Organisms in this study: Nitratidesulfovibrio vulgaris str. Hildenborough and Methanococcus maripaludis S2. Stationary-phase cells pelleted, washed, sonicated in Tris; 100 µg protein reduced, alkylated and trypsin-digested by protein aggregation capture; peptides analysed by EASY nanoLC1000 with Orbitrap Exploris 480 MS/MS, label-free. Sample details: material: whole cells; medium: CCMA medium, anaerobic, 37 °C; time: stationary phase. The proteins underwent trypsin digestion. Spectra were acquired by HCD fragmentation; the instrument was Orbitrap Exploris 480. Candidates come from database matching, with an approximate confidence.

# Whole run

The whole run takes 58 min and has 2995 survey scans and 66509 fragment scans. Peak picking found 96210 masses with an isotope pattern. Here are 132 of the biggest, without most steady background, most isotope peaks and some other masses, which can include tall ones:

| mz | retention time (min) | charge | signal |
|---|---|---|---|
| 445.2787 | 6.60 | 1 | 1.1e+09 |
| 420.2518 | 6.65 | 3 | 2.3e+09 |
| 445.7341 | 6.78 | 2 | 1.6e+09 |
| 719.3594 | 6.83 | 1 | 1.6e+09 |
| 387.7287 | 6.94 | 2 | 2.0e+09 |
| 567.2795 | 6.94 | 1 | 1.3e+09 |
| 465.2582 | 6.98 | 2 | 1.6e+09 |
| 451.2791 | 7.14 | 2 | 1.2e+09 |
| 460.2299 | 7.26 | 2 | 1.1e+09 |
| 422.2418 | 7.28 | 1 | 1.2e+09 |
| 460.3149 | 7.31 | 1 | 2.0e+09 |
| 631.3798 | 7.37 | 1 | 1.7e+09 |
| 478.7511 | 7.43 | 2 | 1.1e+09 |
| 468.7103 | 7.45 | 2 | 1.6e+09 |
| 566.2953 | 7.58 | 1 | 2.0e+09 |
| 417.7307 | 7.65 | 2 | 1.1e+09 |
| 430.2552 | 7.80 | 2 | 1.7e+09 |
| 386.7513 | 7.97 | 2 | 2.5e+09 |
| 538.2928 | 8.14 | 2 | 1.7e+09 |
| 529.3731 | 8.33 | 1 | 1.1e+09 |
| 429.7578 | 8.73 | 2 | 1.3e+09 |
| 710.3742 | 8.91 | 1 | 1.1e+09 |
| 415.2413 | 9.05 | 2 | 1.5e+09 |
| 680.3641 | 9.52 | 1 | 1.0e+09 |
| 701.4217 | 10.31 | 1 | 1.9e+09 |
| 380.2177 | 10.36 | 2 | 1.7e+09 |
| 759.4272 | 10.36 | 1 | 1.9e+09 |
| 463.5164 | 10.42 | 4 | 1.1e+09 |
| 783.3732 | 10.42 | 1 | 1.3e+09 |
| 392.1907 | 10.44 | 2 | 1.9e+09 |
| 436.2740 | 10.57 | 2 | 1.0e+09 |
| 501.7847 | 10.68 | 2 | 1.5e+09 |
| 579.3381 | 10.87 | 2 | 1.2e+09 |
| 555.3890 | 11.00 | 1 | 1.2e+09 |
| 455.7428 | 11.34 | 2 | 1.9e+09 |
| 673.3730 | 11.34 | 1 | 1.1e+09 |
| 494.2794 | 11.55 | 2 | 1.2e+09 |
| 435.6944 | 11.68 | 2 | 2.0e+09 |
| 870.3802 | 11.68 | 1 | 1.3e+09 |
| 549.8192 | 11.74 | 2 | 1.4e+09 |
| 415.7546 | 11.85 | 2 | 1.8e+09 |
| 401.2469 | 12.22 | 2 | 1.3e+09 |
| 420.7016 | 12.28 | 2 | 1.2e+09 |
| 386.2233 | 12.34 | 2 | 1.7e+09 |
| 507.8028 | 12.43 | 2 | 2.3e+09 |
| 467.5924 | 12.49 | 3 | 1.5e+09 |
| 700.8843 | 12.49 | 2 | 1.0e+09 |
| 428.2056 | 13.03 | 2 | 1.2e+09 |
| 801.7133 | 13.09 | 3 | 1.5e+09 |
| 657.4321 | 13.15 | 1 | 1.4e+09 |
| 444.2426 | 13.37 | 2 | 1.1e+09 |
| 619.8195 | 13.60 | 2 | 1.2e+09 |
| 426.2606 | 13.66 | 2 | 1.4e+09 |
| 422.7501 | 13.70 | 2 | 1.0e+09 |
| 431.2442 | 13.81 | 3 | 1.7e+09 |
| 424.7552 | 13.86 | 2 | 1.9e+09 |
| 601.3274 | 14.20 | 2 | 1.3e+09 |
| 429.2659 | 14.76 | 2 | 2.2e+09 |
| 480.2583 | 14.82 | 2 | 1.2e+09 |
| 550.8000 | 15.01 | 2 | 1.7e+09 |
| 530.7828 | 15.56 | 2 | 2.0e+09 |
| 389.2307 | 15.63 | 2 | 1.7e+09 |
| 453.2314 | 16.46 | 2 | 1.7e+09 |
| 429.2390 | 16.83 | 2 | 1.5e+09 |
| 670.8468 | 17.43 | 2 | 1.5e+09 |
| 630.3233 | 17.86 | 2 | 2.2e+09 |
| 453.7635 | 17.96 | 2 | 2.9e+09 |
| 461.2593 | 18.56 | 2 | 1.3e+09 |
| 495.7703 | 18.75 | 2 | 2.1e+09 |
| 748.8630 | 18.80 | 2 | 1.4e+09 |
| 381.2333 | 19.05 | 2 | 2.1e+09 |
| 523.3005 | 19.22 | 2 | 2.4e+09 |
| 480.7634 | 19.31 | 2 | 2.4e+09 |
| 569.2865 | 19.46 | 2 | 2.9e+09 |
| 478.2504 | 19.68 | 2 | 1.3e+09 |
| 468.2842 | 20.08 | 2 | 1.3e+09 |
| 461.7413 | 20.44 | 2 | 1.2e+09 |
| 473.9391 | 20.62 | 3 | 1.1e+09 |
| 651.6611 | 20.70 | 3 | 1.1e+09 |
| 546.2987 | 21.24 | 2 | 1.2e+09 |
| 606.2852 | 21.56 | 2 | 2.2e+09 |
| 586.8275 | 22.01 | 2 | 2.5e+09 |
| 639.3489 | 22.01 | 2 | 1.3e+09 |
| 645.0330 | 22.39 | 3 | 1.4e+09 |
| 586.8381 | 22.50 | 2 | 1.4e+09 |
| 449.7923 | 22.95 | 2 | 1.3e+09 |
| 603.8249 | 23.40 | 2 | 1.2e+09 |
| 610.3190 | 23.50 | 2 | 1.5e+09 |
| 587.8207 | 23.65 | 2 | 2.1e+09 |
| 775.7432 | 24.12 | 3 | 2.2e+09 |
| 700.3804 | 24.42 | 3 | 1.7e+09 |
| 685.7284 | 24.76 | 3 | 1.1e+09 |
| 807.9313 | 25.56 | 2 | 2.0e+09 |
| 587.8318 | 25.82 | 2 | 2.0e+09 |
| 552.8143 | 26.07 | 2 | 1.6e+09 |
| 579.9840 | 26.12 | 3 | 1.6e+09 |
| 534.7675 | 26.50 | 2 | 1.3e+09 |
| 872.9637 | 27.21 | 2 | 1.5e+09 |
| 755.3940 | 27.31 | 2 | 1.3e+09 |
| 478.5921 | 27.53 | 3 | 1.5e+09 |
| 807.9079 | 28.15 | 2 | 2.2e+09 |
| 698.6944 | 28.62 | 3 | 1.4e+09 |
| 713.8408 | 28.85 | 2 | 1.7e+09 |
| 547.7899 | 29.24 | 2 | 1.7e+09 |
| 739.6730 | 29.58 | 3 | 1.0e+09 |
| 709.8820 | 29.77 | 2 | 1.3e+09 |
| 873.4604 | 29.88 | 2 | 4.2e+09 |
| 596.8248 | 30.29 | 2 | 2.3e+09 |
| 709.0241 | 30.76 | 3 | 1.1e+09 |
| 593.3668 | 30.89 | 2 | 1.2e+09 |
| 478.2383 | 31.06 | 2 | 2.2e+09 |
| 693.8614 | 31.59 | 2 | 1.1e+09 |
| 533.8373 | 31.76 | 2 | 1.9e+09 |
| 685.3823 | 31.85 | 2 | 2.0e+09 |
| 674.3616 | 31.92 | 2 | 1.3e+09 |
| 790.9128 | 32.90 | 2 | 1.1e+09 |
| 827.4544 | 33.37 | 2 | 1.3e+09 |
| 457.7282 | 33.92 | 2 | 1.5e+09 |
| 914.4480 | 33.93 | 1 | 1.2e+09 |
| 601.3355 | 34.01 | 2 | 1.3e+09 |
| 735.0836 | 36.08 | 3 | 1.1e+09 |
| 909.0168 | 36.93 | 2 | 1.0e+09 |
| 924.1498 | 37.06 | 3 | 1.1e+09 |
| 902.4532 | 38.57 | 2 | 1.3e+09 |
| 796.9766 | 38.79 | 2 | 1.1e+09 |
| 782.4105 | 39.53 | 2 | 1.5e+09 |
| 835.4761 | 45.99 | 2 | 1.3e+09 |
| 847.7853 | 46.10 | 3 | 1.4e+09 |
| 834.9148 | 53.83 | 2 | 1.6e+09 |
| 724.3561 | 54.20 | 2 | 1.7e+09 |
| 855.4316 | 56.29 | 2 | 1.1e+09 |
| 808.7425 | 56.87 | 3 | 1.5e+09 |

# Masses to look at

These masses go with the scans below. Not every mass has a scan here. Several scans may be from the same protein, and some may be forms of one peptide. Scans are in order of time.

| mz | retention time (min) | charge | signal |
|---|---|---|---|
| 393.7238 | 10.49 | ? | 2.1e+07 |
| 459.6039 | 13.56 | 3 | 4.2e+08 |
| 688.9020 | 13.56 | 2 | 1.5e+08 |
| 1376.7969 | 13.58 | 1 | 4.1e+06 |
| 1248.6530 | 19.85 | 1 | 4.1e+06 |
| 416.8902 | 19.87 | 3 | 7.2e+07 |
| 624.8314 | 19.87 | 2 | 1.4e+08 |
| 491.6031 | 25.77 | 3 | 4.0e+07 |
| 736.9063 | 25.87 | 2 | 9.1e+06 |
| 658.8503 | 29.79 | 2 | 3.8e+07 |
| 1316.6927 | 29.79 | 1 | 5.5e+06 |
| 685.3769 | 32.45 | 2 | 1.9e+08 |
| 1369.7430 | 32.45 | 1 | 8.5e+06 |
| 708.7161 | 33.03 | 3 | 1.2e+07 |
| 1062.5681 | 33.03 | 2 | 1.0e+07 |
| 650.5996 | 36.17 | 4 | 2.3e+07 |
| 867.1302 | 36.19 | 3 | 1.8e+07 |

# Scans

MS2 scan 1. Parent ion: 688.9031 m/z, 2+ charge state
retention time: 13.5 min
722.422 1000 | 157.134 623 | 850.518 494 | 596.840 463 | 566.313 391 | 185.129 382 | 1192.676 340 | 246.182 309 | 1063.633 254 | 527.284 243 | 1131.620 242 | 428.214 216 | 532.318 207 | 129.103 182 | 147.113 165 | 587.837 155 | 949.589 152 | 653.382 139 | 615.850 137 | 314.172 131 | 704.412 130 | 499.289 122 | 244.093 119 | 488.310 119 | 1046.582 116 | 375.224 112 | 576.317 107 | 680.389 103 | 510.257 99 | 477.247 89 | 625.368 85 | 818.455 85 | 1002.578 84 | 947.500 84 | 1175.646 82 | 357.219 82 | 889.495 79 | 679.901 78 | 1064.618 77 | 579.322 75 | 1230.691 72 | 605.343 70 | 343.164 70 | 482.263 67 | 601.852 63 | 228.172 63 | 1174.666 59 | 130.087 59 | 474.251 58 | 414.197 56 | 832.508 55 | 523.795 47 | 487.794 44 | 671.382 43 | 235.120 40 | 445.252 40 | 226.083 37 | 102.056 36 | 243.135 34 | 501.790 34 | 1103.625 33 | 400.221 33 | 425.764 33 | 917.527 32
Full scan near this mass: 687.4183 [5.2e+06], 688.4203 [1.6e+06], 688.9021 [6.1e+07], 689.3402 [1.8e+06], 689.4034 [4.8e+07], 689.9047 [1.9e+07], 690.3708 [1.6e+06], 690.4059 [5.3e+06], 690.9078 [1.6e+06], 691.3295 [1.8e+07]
Peak labels: 147.11 y1 +K, 246.18 y2 +V, 375.22 y3 +E, 488.31 y4 +L, 625.37 y5 +H, 722.42 y6 +P, 850.52 y7 +K, 425.76 y7²⁺, 949.59 y8 +V, 1063.63 y9 +N, 532.32 y9²⁺, 1192.68 y10 +E, 596.84 y10²⁺, 653.38 y11²⁺ +I, 185.13 b2 +AI, 314.17 b3 +E, 428.21 b4 +N, 527.28 b5 +V, 889.50 b8 +KPH, 445.25 b8²⁺, 1002.58 b9 +L, 501.79 b9²⁺, 1131.62 b10 +E, 566.31 b10²⁺, 1230.69 b11 +V, 615.85 b11²⁺, 129.10 y1-H2O, 130.09 y1-NH3, 228.17 y2-H2O, 357.22 y3-H2O, 704.41 y6-H2O, 832.51 y7-H2O, 1174.67 y10-H2O, 1175.65 y10-NH3, 587.84 y10-H2O²⁺, 510.26 b5-NH3, 157.13 a2, 400.22 a4, 499.29 a5, 1103.63 a10, 679.90 precursor-H2O²⁺, 680.39 precursor-NH3²⁺, 226.08 int EN-H2O, 235.12 int PH, 243.14 int IE, 244.09 int EN, 343.16 int ENV, 477.25 int PHLE, 576.32 int PHLEV, 102.06 immonium E
Candidate: AIENVKPHLEVK [very strong, 99%]
From: Small ribosomal subunit protein uS7 (rpsG, Q72CI4, Nitratidesulfovibrio vulgaris)

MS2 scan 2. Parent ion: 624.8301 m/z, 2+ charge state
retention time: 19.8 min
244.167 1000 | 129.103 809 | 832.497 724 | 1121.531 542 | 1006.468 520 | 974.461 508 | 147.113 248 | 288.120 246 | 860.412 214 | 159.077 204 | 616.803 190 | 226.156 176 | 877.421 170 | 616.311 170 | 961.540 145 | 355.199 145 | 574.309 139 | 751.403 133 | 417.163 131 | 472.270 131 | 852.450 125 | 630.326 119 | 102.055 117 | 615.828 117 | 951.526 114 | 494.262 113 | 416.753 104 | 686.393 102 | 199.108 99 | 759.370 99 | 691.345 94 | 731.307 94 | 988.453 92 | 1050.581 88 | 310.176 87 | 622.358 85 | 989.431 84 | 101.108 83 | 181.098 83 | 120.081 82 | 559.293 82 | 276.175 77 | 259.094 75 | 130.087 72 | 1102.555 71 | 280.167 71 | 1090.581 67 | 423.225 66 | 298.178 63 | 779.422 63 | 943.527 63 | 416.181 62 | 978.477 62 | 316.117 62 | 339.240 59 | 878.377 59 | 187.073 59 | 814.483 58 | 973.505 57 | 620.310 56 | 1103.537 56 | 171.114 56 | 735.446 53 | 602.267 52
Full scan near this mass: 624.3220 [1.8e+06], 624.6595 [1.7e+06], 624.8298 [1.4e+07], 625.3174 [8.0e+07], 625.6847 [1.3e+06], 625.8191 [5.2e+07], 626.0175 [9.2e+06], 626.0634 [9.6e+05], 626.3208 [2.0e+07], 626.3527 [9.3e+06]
Peak labels: 147.11 y1 +K, 423.23 y3 +FE, 494.26 y4 +A, 622.36 y5 +K, 735.45 y6 +L, 832.50 y7 +P, 416.75 y7²⁺, 961.54 y8 +E, 1090.58 y9 +E, 574.31 y10²⁺ +G, 159.08 b2 +TG, 288.12 b3 +E, 417.16 b4 +E, 973.51 b9, 1102.56 b10 +E, 129.10 y1-H2O, 130.09 y1-NH3, 814.48 y7-H2O, 943.53 y8-H2O, 472.27 y8-H2O²⁺, 615.83 precursor-H2O²⁺, 616.31 precursor-NH3²⁺, 316.12 int GEE, 339.24 int PLK, 686.39 int PLKAFE, 101.11 immonium K, 102.06 immonium E, 120.08 immonium F
Candidate: TGEEPLKAFEK [very strong, 99%]
From: Small ribosomal subunit protein uS7 (rpsG, Q72CI4, Nitratidesulfovibrio vulgaris)
Probable second peptide in the scan: KFNTEAWEPK (2+), giving 244.17 y2, 276.18 b2, 559.29 y4, 620.31 b5, 630.33 y5, 691.35 b6, 759.37 y6, 877.42 b7, 974.46 y8, 1006.47 b8, 1121.53 y9

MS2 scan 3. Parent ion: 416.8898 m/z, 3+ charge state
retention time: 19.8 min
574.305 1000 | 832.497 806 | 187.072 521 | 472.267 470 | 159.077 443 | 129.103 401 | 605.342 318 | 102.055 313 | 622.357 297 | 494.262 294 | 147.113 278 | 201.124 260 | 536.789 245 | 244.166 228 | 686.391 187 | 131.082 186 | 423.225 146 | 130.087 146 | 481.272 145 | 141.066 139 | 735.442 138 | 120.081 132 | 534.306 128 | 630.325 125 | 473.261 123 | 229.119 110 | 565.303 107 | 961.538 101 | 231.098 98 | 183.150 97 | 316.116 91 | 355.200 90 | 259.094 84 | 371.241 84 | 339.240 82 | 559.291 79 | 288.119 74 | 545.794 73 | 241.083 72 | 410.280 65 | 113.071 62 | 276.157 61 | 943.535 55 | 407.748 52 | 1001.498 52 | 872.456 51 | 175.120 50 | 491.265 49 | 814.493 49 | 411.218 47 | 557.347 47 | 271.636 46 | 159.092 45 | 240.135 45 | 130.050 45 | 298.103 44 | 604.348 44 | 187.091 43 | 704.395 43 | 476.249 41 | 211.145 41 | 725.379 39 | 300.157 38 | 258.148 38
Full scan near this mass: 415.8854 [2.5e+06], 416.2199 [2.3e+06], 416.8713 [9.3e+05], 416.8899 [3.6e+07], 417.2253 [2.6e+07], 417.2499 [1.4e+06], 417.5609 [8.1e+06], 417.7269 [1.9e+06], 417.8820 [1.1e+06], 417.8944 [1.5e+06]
Same neutral mass as scan 2, at another charge and at about the same time. Recurring here: scan 2's y1, y3, y4, y5, y6, y7, y8 and y10²⁺.
Peak labels: 147.11 y1 +K, 276.16 y2 +E, 423.23 y3 +F, 494.26 y4 +A, 622.36 y5 +K, 735.44 y6 +L, 832.50 y7 +P, 961.54 y8 +E, 481.27 y8²⁺, 545.79 y9²⁺ +E, 574.31 y10²⁺ +G, 159.08 b2 +TG, 288.12 b3 +E, 129.10 y1-H2O, 130.09 y1-NH3, 258.15 y2-H2O, 476.25 y4-H2O, 604.35 y5-H2O, 407.75 y7-H2O²⁺, 943.54 y8-H2O, 472.27 y8-H2O²⁺, 536.79 y9-H2O²⁺, 565.30 y10-H2O²⁺, 141.07 b2-H2O, 131.08 a2, 183.15 int PL-CO, 187.07 int GE, 211.15 int PL, 231.10 int EE-CO, 241.08 int EE-H2O, 259.09 int EE, 298.10 int GEE-H2O, 316.12 int GEE, 339.24 int PLK, 410.28 int PLKA, 557.35 int PLKAF, 686.39 int PLKAFE, 102.06 immonium E, 120.08 immonium F
Candidate: TGEEPLKAFEK [very strong, 99%]
From: Small ribosomal subunit protein uS7 (rpsG, Q72CI4, Nitratidesulfovibrio vulgaris)

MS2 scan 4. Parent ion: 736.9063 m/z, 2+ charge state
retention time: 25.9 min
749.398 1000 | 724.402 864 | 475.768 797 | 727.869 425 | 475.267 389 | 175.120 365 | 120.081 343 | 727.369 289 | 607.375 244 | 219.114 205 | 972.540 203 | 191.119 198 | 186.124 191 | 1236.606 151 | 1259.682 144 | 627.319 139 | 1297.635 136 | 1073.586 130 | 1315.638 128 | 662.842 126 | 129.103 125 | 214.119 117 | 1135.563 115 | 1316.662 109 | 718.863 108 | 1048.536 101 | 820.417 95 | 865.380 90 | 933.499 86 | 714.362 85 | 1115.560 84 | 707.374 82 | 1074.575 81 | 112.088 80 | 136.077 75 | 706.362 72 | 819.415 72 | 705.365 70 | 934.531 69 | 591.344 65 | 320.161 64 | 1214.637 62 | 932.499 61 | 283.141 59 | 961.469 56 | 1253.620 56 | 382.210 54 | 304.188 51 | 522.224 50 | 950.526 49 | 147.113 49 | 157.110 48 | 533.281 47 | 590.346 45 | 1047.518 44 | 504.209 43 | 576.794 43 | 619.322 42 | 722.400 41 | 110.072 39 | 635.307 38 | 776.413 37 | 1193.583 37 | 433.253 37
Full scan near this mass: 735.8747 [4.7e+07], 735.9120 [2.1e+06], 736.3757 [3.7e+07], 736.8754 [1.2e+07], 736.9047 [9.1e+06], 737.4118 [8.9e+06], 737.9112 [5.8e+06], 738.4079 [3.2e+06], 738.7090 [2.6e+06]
Peak labels: 175.12 y1 +R, 749.40 y6, 961.47 y8 +PD, 1074.58 y9 +L, 1316.66 y11 +EI, 724.40 b6, 934.53 b8 +PL, 157.11 y1-H2O, 522.22 y4-NH3, 635.31 y5-NH3, 382.21 b3-NH3, 707.37 b6-NH3, 112.09 immonium R-NH3, 136.08 immonium Y
Candidate: REILPDPLYNSR [strong, 90%]
From: Small ribosomal subunit protein uS7 (rpsG, Q72CI4, Nitratidesulfovibrio vulgaris)

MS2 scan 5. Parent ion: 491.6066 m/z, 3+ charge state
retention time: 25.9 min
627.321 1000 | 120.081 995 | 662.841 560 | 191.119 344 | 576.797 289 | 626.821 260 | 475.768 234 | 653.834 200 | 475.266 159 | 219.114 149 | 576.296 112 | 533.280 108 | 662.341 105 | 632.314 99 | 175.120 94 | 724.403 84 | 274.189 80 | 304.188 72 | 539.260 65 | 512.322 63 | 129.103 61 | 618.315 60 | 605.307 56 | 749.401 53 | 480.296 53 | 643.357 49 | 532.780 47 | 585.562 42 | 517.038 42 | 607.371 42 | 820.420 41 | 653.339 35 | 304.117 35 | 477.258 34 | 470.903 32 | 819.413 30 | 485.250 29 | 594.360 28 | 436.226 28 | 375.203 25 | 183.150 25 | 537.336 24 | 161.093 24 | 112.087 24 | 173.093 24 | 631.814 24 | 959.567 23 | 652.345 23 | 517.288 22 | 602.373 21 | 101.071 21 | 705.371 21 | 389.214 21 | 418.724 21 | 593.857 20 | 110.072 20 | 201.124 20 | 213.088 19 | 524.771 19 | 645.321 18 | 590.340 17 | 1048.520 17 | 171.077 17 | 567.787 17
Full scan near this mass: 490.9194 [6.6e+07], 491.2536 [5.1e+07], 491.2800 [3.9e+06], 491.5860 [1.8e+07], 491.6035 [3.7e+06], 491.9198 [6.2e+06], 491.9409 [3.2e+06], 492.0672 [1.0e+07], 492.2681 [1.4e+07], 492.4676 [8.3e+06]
Same neutral mass as scan 4, in a different charge state and at about the same time. Recurring here: scan 4's b6, y1 and y6.
Peak labels: 175.12 y1 +R, 539.26 y4 +YNS, 652.35 y5 +L, 749.40 y6 +P, 375.20 y6²⁺, 512.32 b4, 724.40 b6 +PD, 191.12 b3-H2O²⁺, 112.09 immonium R-NH3
Candidate: REILPDPLYNSR [strong, 90%]
From: Small ribosomal subunit protein uS7 (rpsG, Q72CI4, Nitratidesulfovibrio vulgaris)

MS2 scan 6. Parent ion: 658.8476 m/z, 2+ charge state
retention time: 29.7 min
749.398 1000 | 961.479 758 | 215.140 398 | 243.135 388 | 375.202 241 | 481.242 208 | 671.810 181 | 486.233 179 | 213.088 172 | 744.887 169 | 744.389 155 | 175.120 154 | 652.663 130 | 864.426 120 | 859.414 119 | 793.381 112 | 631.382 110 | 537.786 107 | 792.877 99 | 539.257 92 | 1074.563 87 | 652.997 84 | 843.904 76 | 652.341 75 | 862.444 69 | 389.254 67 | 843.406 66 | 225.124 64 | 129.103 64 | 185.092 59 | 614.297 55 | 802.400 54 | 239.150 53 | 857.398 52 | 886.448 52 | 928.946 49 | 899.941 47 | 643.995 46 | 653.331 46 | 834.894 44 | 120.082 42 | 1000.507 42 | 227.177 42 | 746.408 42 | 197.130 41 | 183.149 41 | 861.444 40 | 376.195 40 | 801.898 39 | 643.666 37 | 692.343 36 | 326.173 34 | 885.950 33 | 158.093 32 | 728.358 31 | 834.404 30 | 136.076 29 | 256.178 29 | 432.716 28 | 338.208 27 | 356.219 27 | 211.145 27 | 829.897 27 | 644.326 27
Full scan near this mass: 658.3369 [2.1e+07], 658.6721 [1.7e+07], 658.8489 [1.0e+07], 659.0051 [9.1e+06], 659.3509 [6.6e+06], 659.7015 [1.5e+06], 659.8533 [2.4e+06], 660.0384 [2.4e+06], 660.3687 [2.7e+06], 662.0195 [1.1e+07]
Relative to scan 5, this peptide measures about 156.12 Da lighter. The peaks in common include scan 5's y1, y4, y5, y6 and y6²⁺.
Peak labels: 175.12 y1 +R, 376.20 y3 +NS, 539.26 y4 +Y, 652.34 y5 +L, 749.40 y6 +P, 375.20 y6²⁺, 864.43 y7 +D, 432.72 y7²⁺, 961.48 y8 +P, 481.24 y8²⁺, 1074.56 y9 +L, 537.79 y9²⁺, 243.14 b2 +EI, 356.22 b3 +L, 158.09 y1-NH3, 225.12 b2-H2O, 338.21 b3-H2O, 215.14 a2, 183.15 int LP-CO, 185.09 int PD-CO, 211.15 int LP, 213.09 int PD, 227.18 int IL, 326.17 int LPD, 136.08 immonium Y
Candidate: EILPDPLYNSR [very strong, 99%]
From: Small ribosomal subunit protein uS7 (rpsG, Q72CI4, Nitratidesulfovibrio vulgaris)
Probable second peptide in the scan: VRDDWQGVRDDLETLR (3+), giving 256.18 b2, 389.25 y3, 486.23 b4, 631.38 y5, 746.41 y6, 857.40 b7

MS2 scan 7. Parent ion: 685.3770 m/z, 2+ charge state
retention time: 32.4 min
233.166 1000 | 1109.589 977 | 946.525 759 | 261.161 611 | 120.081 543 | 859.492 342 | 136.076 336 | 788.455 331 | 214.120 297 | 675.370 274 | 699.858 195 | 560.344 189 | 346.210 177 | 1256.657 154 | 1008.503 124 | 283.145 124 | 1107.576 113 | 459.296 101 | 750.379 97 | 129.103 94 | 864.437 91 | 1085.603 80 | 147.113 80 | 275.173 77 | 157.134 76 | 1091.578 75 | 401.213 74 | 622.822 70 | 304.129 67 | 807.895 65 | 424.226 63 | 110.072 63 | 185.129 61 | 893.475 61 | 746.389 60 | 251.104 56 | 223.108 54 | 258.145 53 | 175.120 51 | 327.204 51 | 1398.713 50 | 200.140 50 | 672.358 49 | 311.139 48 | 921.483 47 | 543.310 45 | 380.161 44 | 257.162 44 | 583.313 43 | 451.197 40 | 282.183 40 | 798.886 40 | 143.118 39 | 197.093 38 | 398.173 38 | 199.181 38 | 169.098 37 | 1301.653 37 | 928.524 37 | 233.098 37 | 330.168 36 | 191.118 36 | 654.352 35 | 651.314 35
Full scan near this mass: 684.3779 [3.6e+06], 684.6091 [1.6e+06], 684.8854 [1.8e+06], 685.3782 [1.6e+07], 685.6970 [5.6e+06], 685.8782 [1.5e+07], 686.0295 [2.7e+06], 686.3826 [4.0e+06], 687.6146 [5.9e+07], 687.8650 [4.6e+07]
Peak labels: 147.11 y1 +K, 275.17 y2 +Q, 346.21 y3 +A, 459.30 y4 +L, 560.34 y5 +T, 675.37 y6 +D, 788.46 y7 +L, 859.49 y8 +A, 946.53 y9 +S, 1109.59 y10 +Y, 1256.66 y11 +F, 261.16 b2 +IF, 424.23 b3 +Y, 129.10 y1-H2O, 257.16 y2-H2O, 258.15 y2-NH3, 1091.58 y10-H2O, 233.17 a2, 157.13 int AL-CO, 185.13 int AL, 223.11 int YS-CO, 251.10 int YS, 283.15 int FY-CO, 311.14 int FY, 330.17 int LDT, 380.16 int FYS-H2O, 398.17 int FYS, 120.08 immonium F, 136.08 immonium Y
Candidate: IFYSALDTLAQK [very strong, 99%]
From: Small ribosomal subunit protein uS7 (rpsG, Q72CI4, Nitratidesulfovibrio vulgaris)
Probable second peptide in the scan: VNIIDTPGHVDFTIEVER (3+), giving 175.12 y1, 214.12 b2, 327.20 b3, 893.48 y7, 1008.50 y8, 1107.58 y9, 1301.65 y11, 1398.71 y12

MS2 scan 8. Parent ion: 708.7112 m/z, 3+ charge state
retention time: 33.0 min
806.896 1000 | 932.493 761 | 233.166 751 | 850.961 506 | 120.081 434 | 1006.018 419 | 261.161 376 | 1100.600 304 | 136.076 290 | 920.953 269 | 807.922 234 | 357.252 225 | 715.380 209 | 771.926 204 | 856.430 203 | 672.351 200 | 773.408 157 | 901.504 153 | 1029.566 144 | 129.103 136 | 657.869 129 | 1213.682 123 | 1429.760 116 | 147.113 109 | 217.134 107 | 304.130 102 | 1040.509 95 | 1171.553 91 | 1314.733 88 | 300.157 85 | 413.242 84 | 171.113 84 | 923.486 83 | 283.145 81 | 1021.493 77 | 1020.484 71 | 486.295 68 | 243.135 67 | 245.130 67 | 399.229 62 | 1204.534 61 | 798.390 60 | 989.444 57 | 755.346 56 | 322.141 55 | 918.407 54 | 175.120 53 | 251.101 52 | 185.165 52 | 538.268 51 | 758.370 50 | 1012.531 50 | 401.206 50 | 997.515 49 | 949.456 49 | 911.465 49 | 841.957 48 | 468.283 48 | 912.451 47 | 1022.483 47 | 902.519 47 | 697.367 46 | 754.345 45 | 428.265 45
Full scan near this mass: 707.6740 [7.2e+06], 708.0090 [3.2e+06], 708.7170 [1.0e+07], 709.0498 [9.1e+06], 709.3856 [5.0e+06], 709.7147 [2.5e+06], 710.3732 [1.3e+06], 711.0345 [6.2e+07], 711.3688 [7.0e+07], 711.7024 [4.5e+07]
Against scan 7, this peptide measures about 754.37 Da heavier. Shared peaks include scan 7's b2 and y1. Moved by the same mass: that scan's y2 to 1029.57 (y9 here), y3 to 1100.60 (y10 here), y4 to 1213.68 (y11 here), y5 to 1314.73 (y12 here), y6 to 1429.76 (y13 here).
Peak labels: 147.11 y1 +K, 357.25 y3 +PL, 486.30 y4 +E, 773.41 y7 +TGE, 901.50 y8 +K, 1029.57 y9 +Q, 1100.60 y10 +A, 1213.68 y11 +L, 1314.73 y12 +T, 657.87 y12²⁺, 1429.76 y13 +D, 715.38 y13²⁺, 771.93 y14²⁺ +L, 850.96 y16²⁺ +SA, 932.49 y17²⁺ +Y, 261.16 b2 +IF, 129.10 y1-H2O, 468.28 y4-H2O, 1012.53 y9-NH3, 841.96 y16-H2O²⁺, 923.49 y17-H2O²⁺, 997.52 y18-NH3²⁺, 233.17 a2, 300.16 int ALD, 304.13 int YSA-H2O, 322.14 int YSA, 401.21 int ALDT, 120.08 immonium F, 136.08 immonium Y
Candidate: IFYSALDTLAQKTGEEPLK [strong, 90%]
From: Small ribosomal subunit protein uS7 (rpsG, Q72CI4, Nitratidesulfovibrio vulgaris)

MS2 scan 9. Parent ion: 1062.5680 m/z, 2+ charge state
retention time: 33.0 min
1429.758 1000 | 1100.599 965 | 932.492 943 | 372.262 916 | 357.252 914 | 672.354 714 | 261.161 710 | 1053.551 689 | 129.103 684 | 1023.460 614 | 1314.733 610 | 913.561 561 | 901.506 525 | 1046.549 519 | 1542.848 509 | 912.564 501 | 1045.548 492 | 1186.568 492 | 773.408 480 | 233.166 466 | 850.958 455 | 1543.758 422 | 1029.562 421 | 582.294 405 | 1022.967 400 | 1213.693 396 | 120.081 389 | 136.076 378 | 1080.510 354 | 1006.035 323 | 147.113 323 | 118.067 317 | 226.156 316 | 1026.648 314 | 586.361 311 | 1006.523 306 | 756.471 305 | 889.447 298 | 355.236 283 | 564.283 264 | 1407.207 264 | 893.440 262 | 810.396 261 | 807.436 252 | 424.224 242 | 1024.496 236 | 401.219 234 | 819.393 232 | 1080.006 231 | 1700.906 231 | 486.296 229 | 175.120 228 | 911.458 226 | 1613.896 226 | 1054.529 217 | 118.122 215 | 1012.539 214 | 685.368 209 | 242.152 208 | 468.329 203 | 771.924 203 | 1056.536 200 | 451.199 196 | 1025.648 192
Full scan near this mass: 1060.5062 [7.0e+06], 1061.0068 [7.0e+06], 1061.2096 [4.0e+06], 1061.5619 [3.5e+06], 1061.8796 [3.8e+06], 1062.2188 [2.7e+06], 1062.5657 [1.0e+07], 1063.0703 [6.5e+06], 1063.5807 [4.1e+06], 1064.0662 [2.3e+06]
Same neutral mass as scan 8, in a different charge state and at about the same time. Recurring here: that scan's y9, y10, y11, y12, y13, y14²⁺, y16²⁺ and y17²⁺.
Peak labels: 147.11 y1 +K, 357.25 y3 +PL, 486.30 y4 +E, 672.35 y6 +GE, 773.41 y7 +T, 901.51 y8 +K, 1029.56 y9 +Q, 1100.60 y10 +A, 1213.69 y11 +L, 1314.73 y12 +T, 1429.76 y13 +D, 1542.85 y14 +L, 771.92 y14²⁺, 1613.90 y15 +A, 807.44 y15²⁺, 1700.91 y16 +S, 850.96 y16²⁺, 932.49 y17²⁺ +Y, 1006.04 y18²⁺ +F, 261.16 b2 +IF, 424.22 b3 +Y, 582.29 b5 +SA, 810.40 b7 +LD, 911.46 b8 +T, 129.10 y1-H2O, 1012.54 y9-NH3, 564.28 b5-H2O, 893.44 b8-H2O, 1006.52 b9-H2O, 233.17 a2, 1053.55 precursor-H2O²⁺, 120.08 immonium F, 136.08 immonium Y
Candidate: IFYSALDTLAQKTGEEPLK [very strong, 99%]
From: Small ribosomal subunit protein uS7 (rpsG, Q72CI4, Nitratidesulfovibrio vulgaris)

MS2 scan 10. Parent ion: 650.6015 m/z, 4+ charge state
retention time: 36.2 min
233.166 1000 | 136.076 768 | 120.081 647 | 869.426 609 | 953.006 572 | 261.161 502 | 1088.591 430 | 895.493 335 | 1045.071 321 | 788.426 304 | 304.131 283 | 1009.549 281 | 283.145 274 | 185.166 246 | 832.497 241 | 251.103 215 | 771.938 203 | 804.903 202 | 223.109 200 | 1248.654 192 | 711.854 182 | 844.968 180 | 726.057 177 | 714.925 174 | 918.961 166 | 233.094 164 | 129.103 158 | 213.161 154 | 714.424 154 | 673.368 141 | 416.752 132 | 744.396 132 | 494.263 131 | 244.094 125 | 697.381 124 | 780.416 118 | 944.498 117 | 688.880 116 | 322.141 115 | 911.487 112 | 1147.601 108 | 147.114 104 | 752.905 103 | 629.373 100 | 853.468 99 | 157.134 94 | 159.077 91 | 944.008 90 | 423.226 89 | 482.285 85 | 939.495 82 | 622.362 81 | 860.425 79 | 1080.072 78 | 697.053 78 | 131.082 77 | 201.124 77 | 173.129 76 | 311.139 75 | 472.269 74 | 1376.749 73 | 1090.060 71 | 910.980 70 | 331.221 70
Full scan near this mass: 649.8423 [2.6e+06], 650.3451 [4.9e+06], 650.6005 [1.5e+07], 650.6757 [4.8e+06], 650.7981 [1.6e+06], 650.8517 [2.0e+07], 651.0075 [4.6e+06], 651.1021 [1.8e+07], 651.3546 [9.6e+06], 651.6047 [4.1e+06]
Relative to scan 9, the neutral mass is about 475.26 Da heavier. The peaks in common include that scan's b2 and y1. Moved by the same mass, divided by the ion's charge: scan 9's y3 to 832.50 (y7 here), y6 to 1147.60 (y10 here), y7 to 1248.65 (y11 here), y8 to 1376.75 (y12 here), y14²⁺ to 1009.55 (y18²⁺ here).
Peak labels: 147.11 y1 +K, 423.23 y3 +FE, 494.26 y4 +A, 622.36 y5 +K, 832.50 y7 +PL, 416.75 y7²⁺, 1147.60 y10 +GEE, 1248.65 y11 +T, 1376.75 y12 +K, 688.88 y12²⁺, 752.91 y13²⁺ +Q, 788.43 y14²⁺ +A, 844.97 y15²⁺ +L, 895.49 y16²⁺ +T, 953.01 y17²⁺ +D, 1009.55 y18²⁺ +L, 673.37 y18³⁺, 1045.07 y19²⁺ +A, 697.05 y19³⁺, 1088.59 y20²⁺ +S, 726.06 y20³⁺, 780.42 y21³⁺ +Y, 261.16 b2 +IF, 129.10 y1-H2O, 472.27 y8-H2O²⁺, 744.40 y13-NH3²⁺, 944.01 y17-H2O²⁺, 1080.07 b20-H2O²⁺, 233.17 a2, 131.08 int SA-CO, 159.08 int SA, 223.11 int YS-CO, 233.09 int YS-H2O, 251.10 int YS, 283.15 int FY-CO, 304.13 int YSA-H2O, 311.14 int FY, 322.14 int YSA, 120.08 immonium F, 136.08 immonium Y, 697.38 y19³⁺ 13C
Candidate: IFYSALDTLAQKTGEEPLKAFEK [very strong, 99%]
From: Small ribosomal subunit protein uS7 (rpsG, Q72CI4, Nitratidesulfovibrio vulgaris)

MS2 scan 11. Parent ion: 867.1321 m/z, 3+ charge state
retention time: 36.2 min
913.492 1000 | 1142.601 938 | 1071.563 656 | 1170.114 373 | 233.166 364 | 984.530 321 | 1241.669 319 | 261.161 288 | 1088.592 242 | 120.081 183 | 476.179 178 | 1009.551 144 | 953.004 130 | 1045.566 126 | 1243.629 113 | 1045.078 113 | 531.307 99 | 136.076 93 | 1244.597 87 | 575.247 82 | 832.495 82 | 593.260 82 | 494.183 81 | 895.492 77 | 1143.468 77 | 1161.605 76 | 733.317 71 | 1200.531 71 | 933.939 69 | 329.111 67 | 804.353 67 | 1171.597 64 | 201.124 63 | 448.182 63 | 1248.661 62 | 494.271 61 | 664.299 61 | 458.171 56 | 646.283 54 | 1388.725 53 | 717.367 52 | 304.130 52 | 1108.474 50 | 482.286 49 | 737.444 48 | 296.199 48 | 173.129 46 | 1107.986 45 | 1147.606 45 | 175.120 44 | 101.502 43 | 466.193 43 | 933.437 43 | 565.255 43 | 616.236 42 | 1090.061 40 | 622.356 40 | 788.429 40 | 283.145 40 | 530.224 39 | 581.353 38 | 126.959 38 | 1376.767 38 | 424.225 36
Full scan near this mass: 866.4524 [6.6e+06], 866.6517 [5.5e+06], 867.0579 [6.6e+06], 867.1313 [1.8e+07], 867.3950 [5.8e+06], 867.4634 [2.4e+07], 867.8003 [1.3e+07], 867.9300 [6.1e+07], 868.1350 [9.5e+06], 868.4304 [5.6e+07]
Same neutral mass as scan 10, at another charge and at about the same time. Recurring here: scan 10's y11, y12, y14²⁺, y16²⁺, y17²⁺, y18²⁺, y19²⁺ and y20²⁺.
Peak labels: 622.36 y5, 832.50 y7 +PL, 1147.61 y10 +GEE, 1248.66 y11 +T, 1376.77 y12 +K, 788.43 y14²⁺ +AQ, 895.49 y16²⁺ +TL, 953.00 y17²⁺ +D, 1009.55 y18²⁺ +L, 1045.08 y19²⁺ +A, 1088.59 y20²⁺ +S, 1170.11 y21²⁺ +Y, 261.16 b2 +IF, 424.23 b3 +Y, 1161.61 y21-NH3²⁺, 233.17 a2, 120.08 immonium F, 136.08 immonium Y
Candidate: IFYSALDTLAQKTGEEPLKAFEK [very strong, 99%]
From: Small ribosomal subunit protein uS7 (rpsG, Q72CI4, Nitratidesulfovibrio vulgaris)

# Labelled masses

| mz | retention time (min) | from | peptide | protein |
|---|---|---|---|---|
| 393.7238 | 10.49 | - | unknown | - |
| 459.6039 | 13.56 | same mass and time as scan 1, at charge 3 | AIENVKPHLEVK | rpsG |
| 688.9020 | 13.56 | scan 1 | AIENVKPHLEVK | rpsG |
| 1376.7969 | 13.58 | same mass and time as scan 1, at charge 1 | AIENVKPHLEVK | rpsG |
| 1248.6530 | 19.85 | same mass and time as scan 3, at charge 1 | TGEEPLKAFEK | rpsG |
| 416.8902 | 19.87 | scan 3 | TGEEPLKAFEK | rpsG |
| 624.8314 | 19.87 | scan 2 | TGEEPLKAFEK | rpsG |
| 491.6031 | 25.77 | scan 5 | REILPDPLYNSR | rpsG |
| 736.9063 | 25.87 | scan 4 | REILPDPLYNSR | rpsG |
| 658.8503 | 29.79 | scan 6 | EILPDPLYNSR | rpsG |
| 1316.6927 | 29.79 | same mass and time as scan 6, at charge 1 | EILPDPLYNSR | rpsG |
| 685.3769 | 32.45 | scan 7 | IFYSALDTLAQK | rpsG |
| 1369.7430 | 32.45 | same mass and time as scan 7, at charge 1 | IFYSALDTLAQK | rpsG |
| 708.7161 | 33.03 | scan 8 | IFYSALDTLAQKTGEEPLK | rpsG |
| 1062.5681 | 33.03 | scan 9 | IFYSALDTLAQKTGEEPLK | rpsG |
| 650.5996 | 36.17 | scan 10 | IFYSALDTLAQKTGEEPLKAFEK | rpsG |
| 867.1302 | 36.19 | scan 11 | IFYSALDTLAQKTGEEPLKAFEK | rpsG |

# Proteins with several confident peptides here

- Scans 1, 2, 3, 4, 5, 6, 7, 8, 9, 10 and 11: 7 peptides of Small ribosomal subunit protein uS7 (rpsG, Q72CI4, Nitratidesulfovibrio vulgaris). These scans cover residues 10-21 and 42-76 of its 156 residues.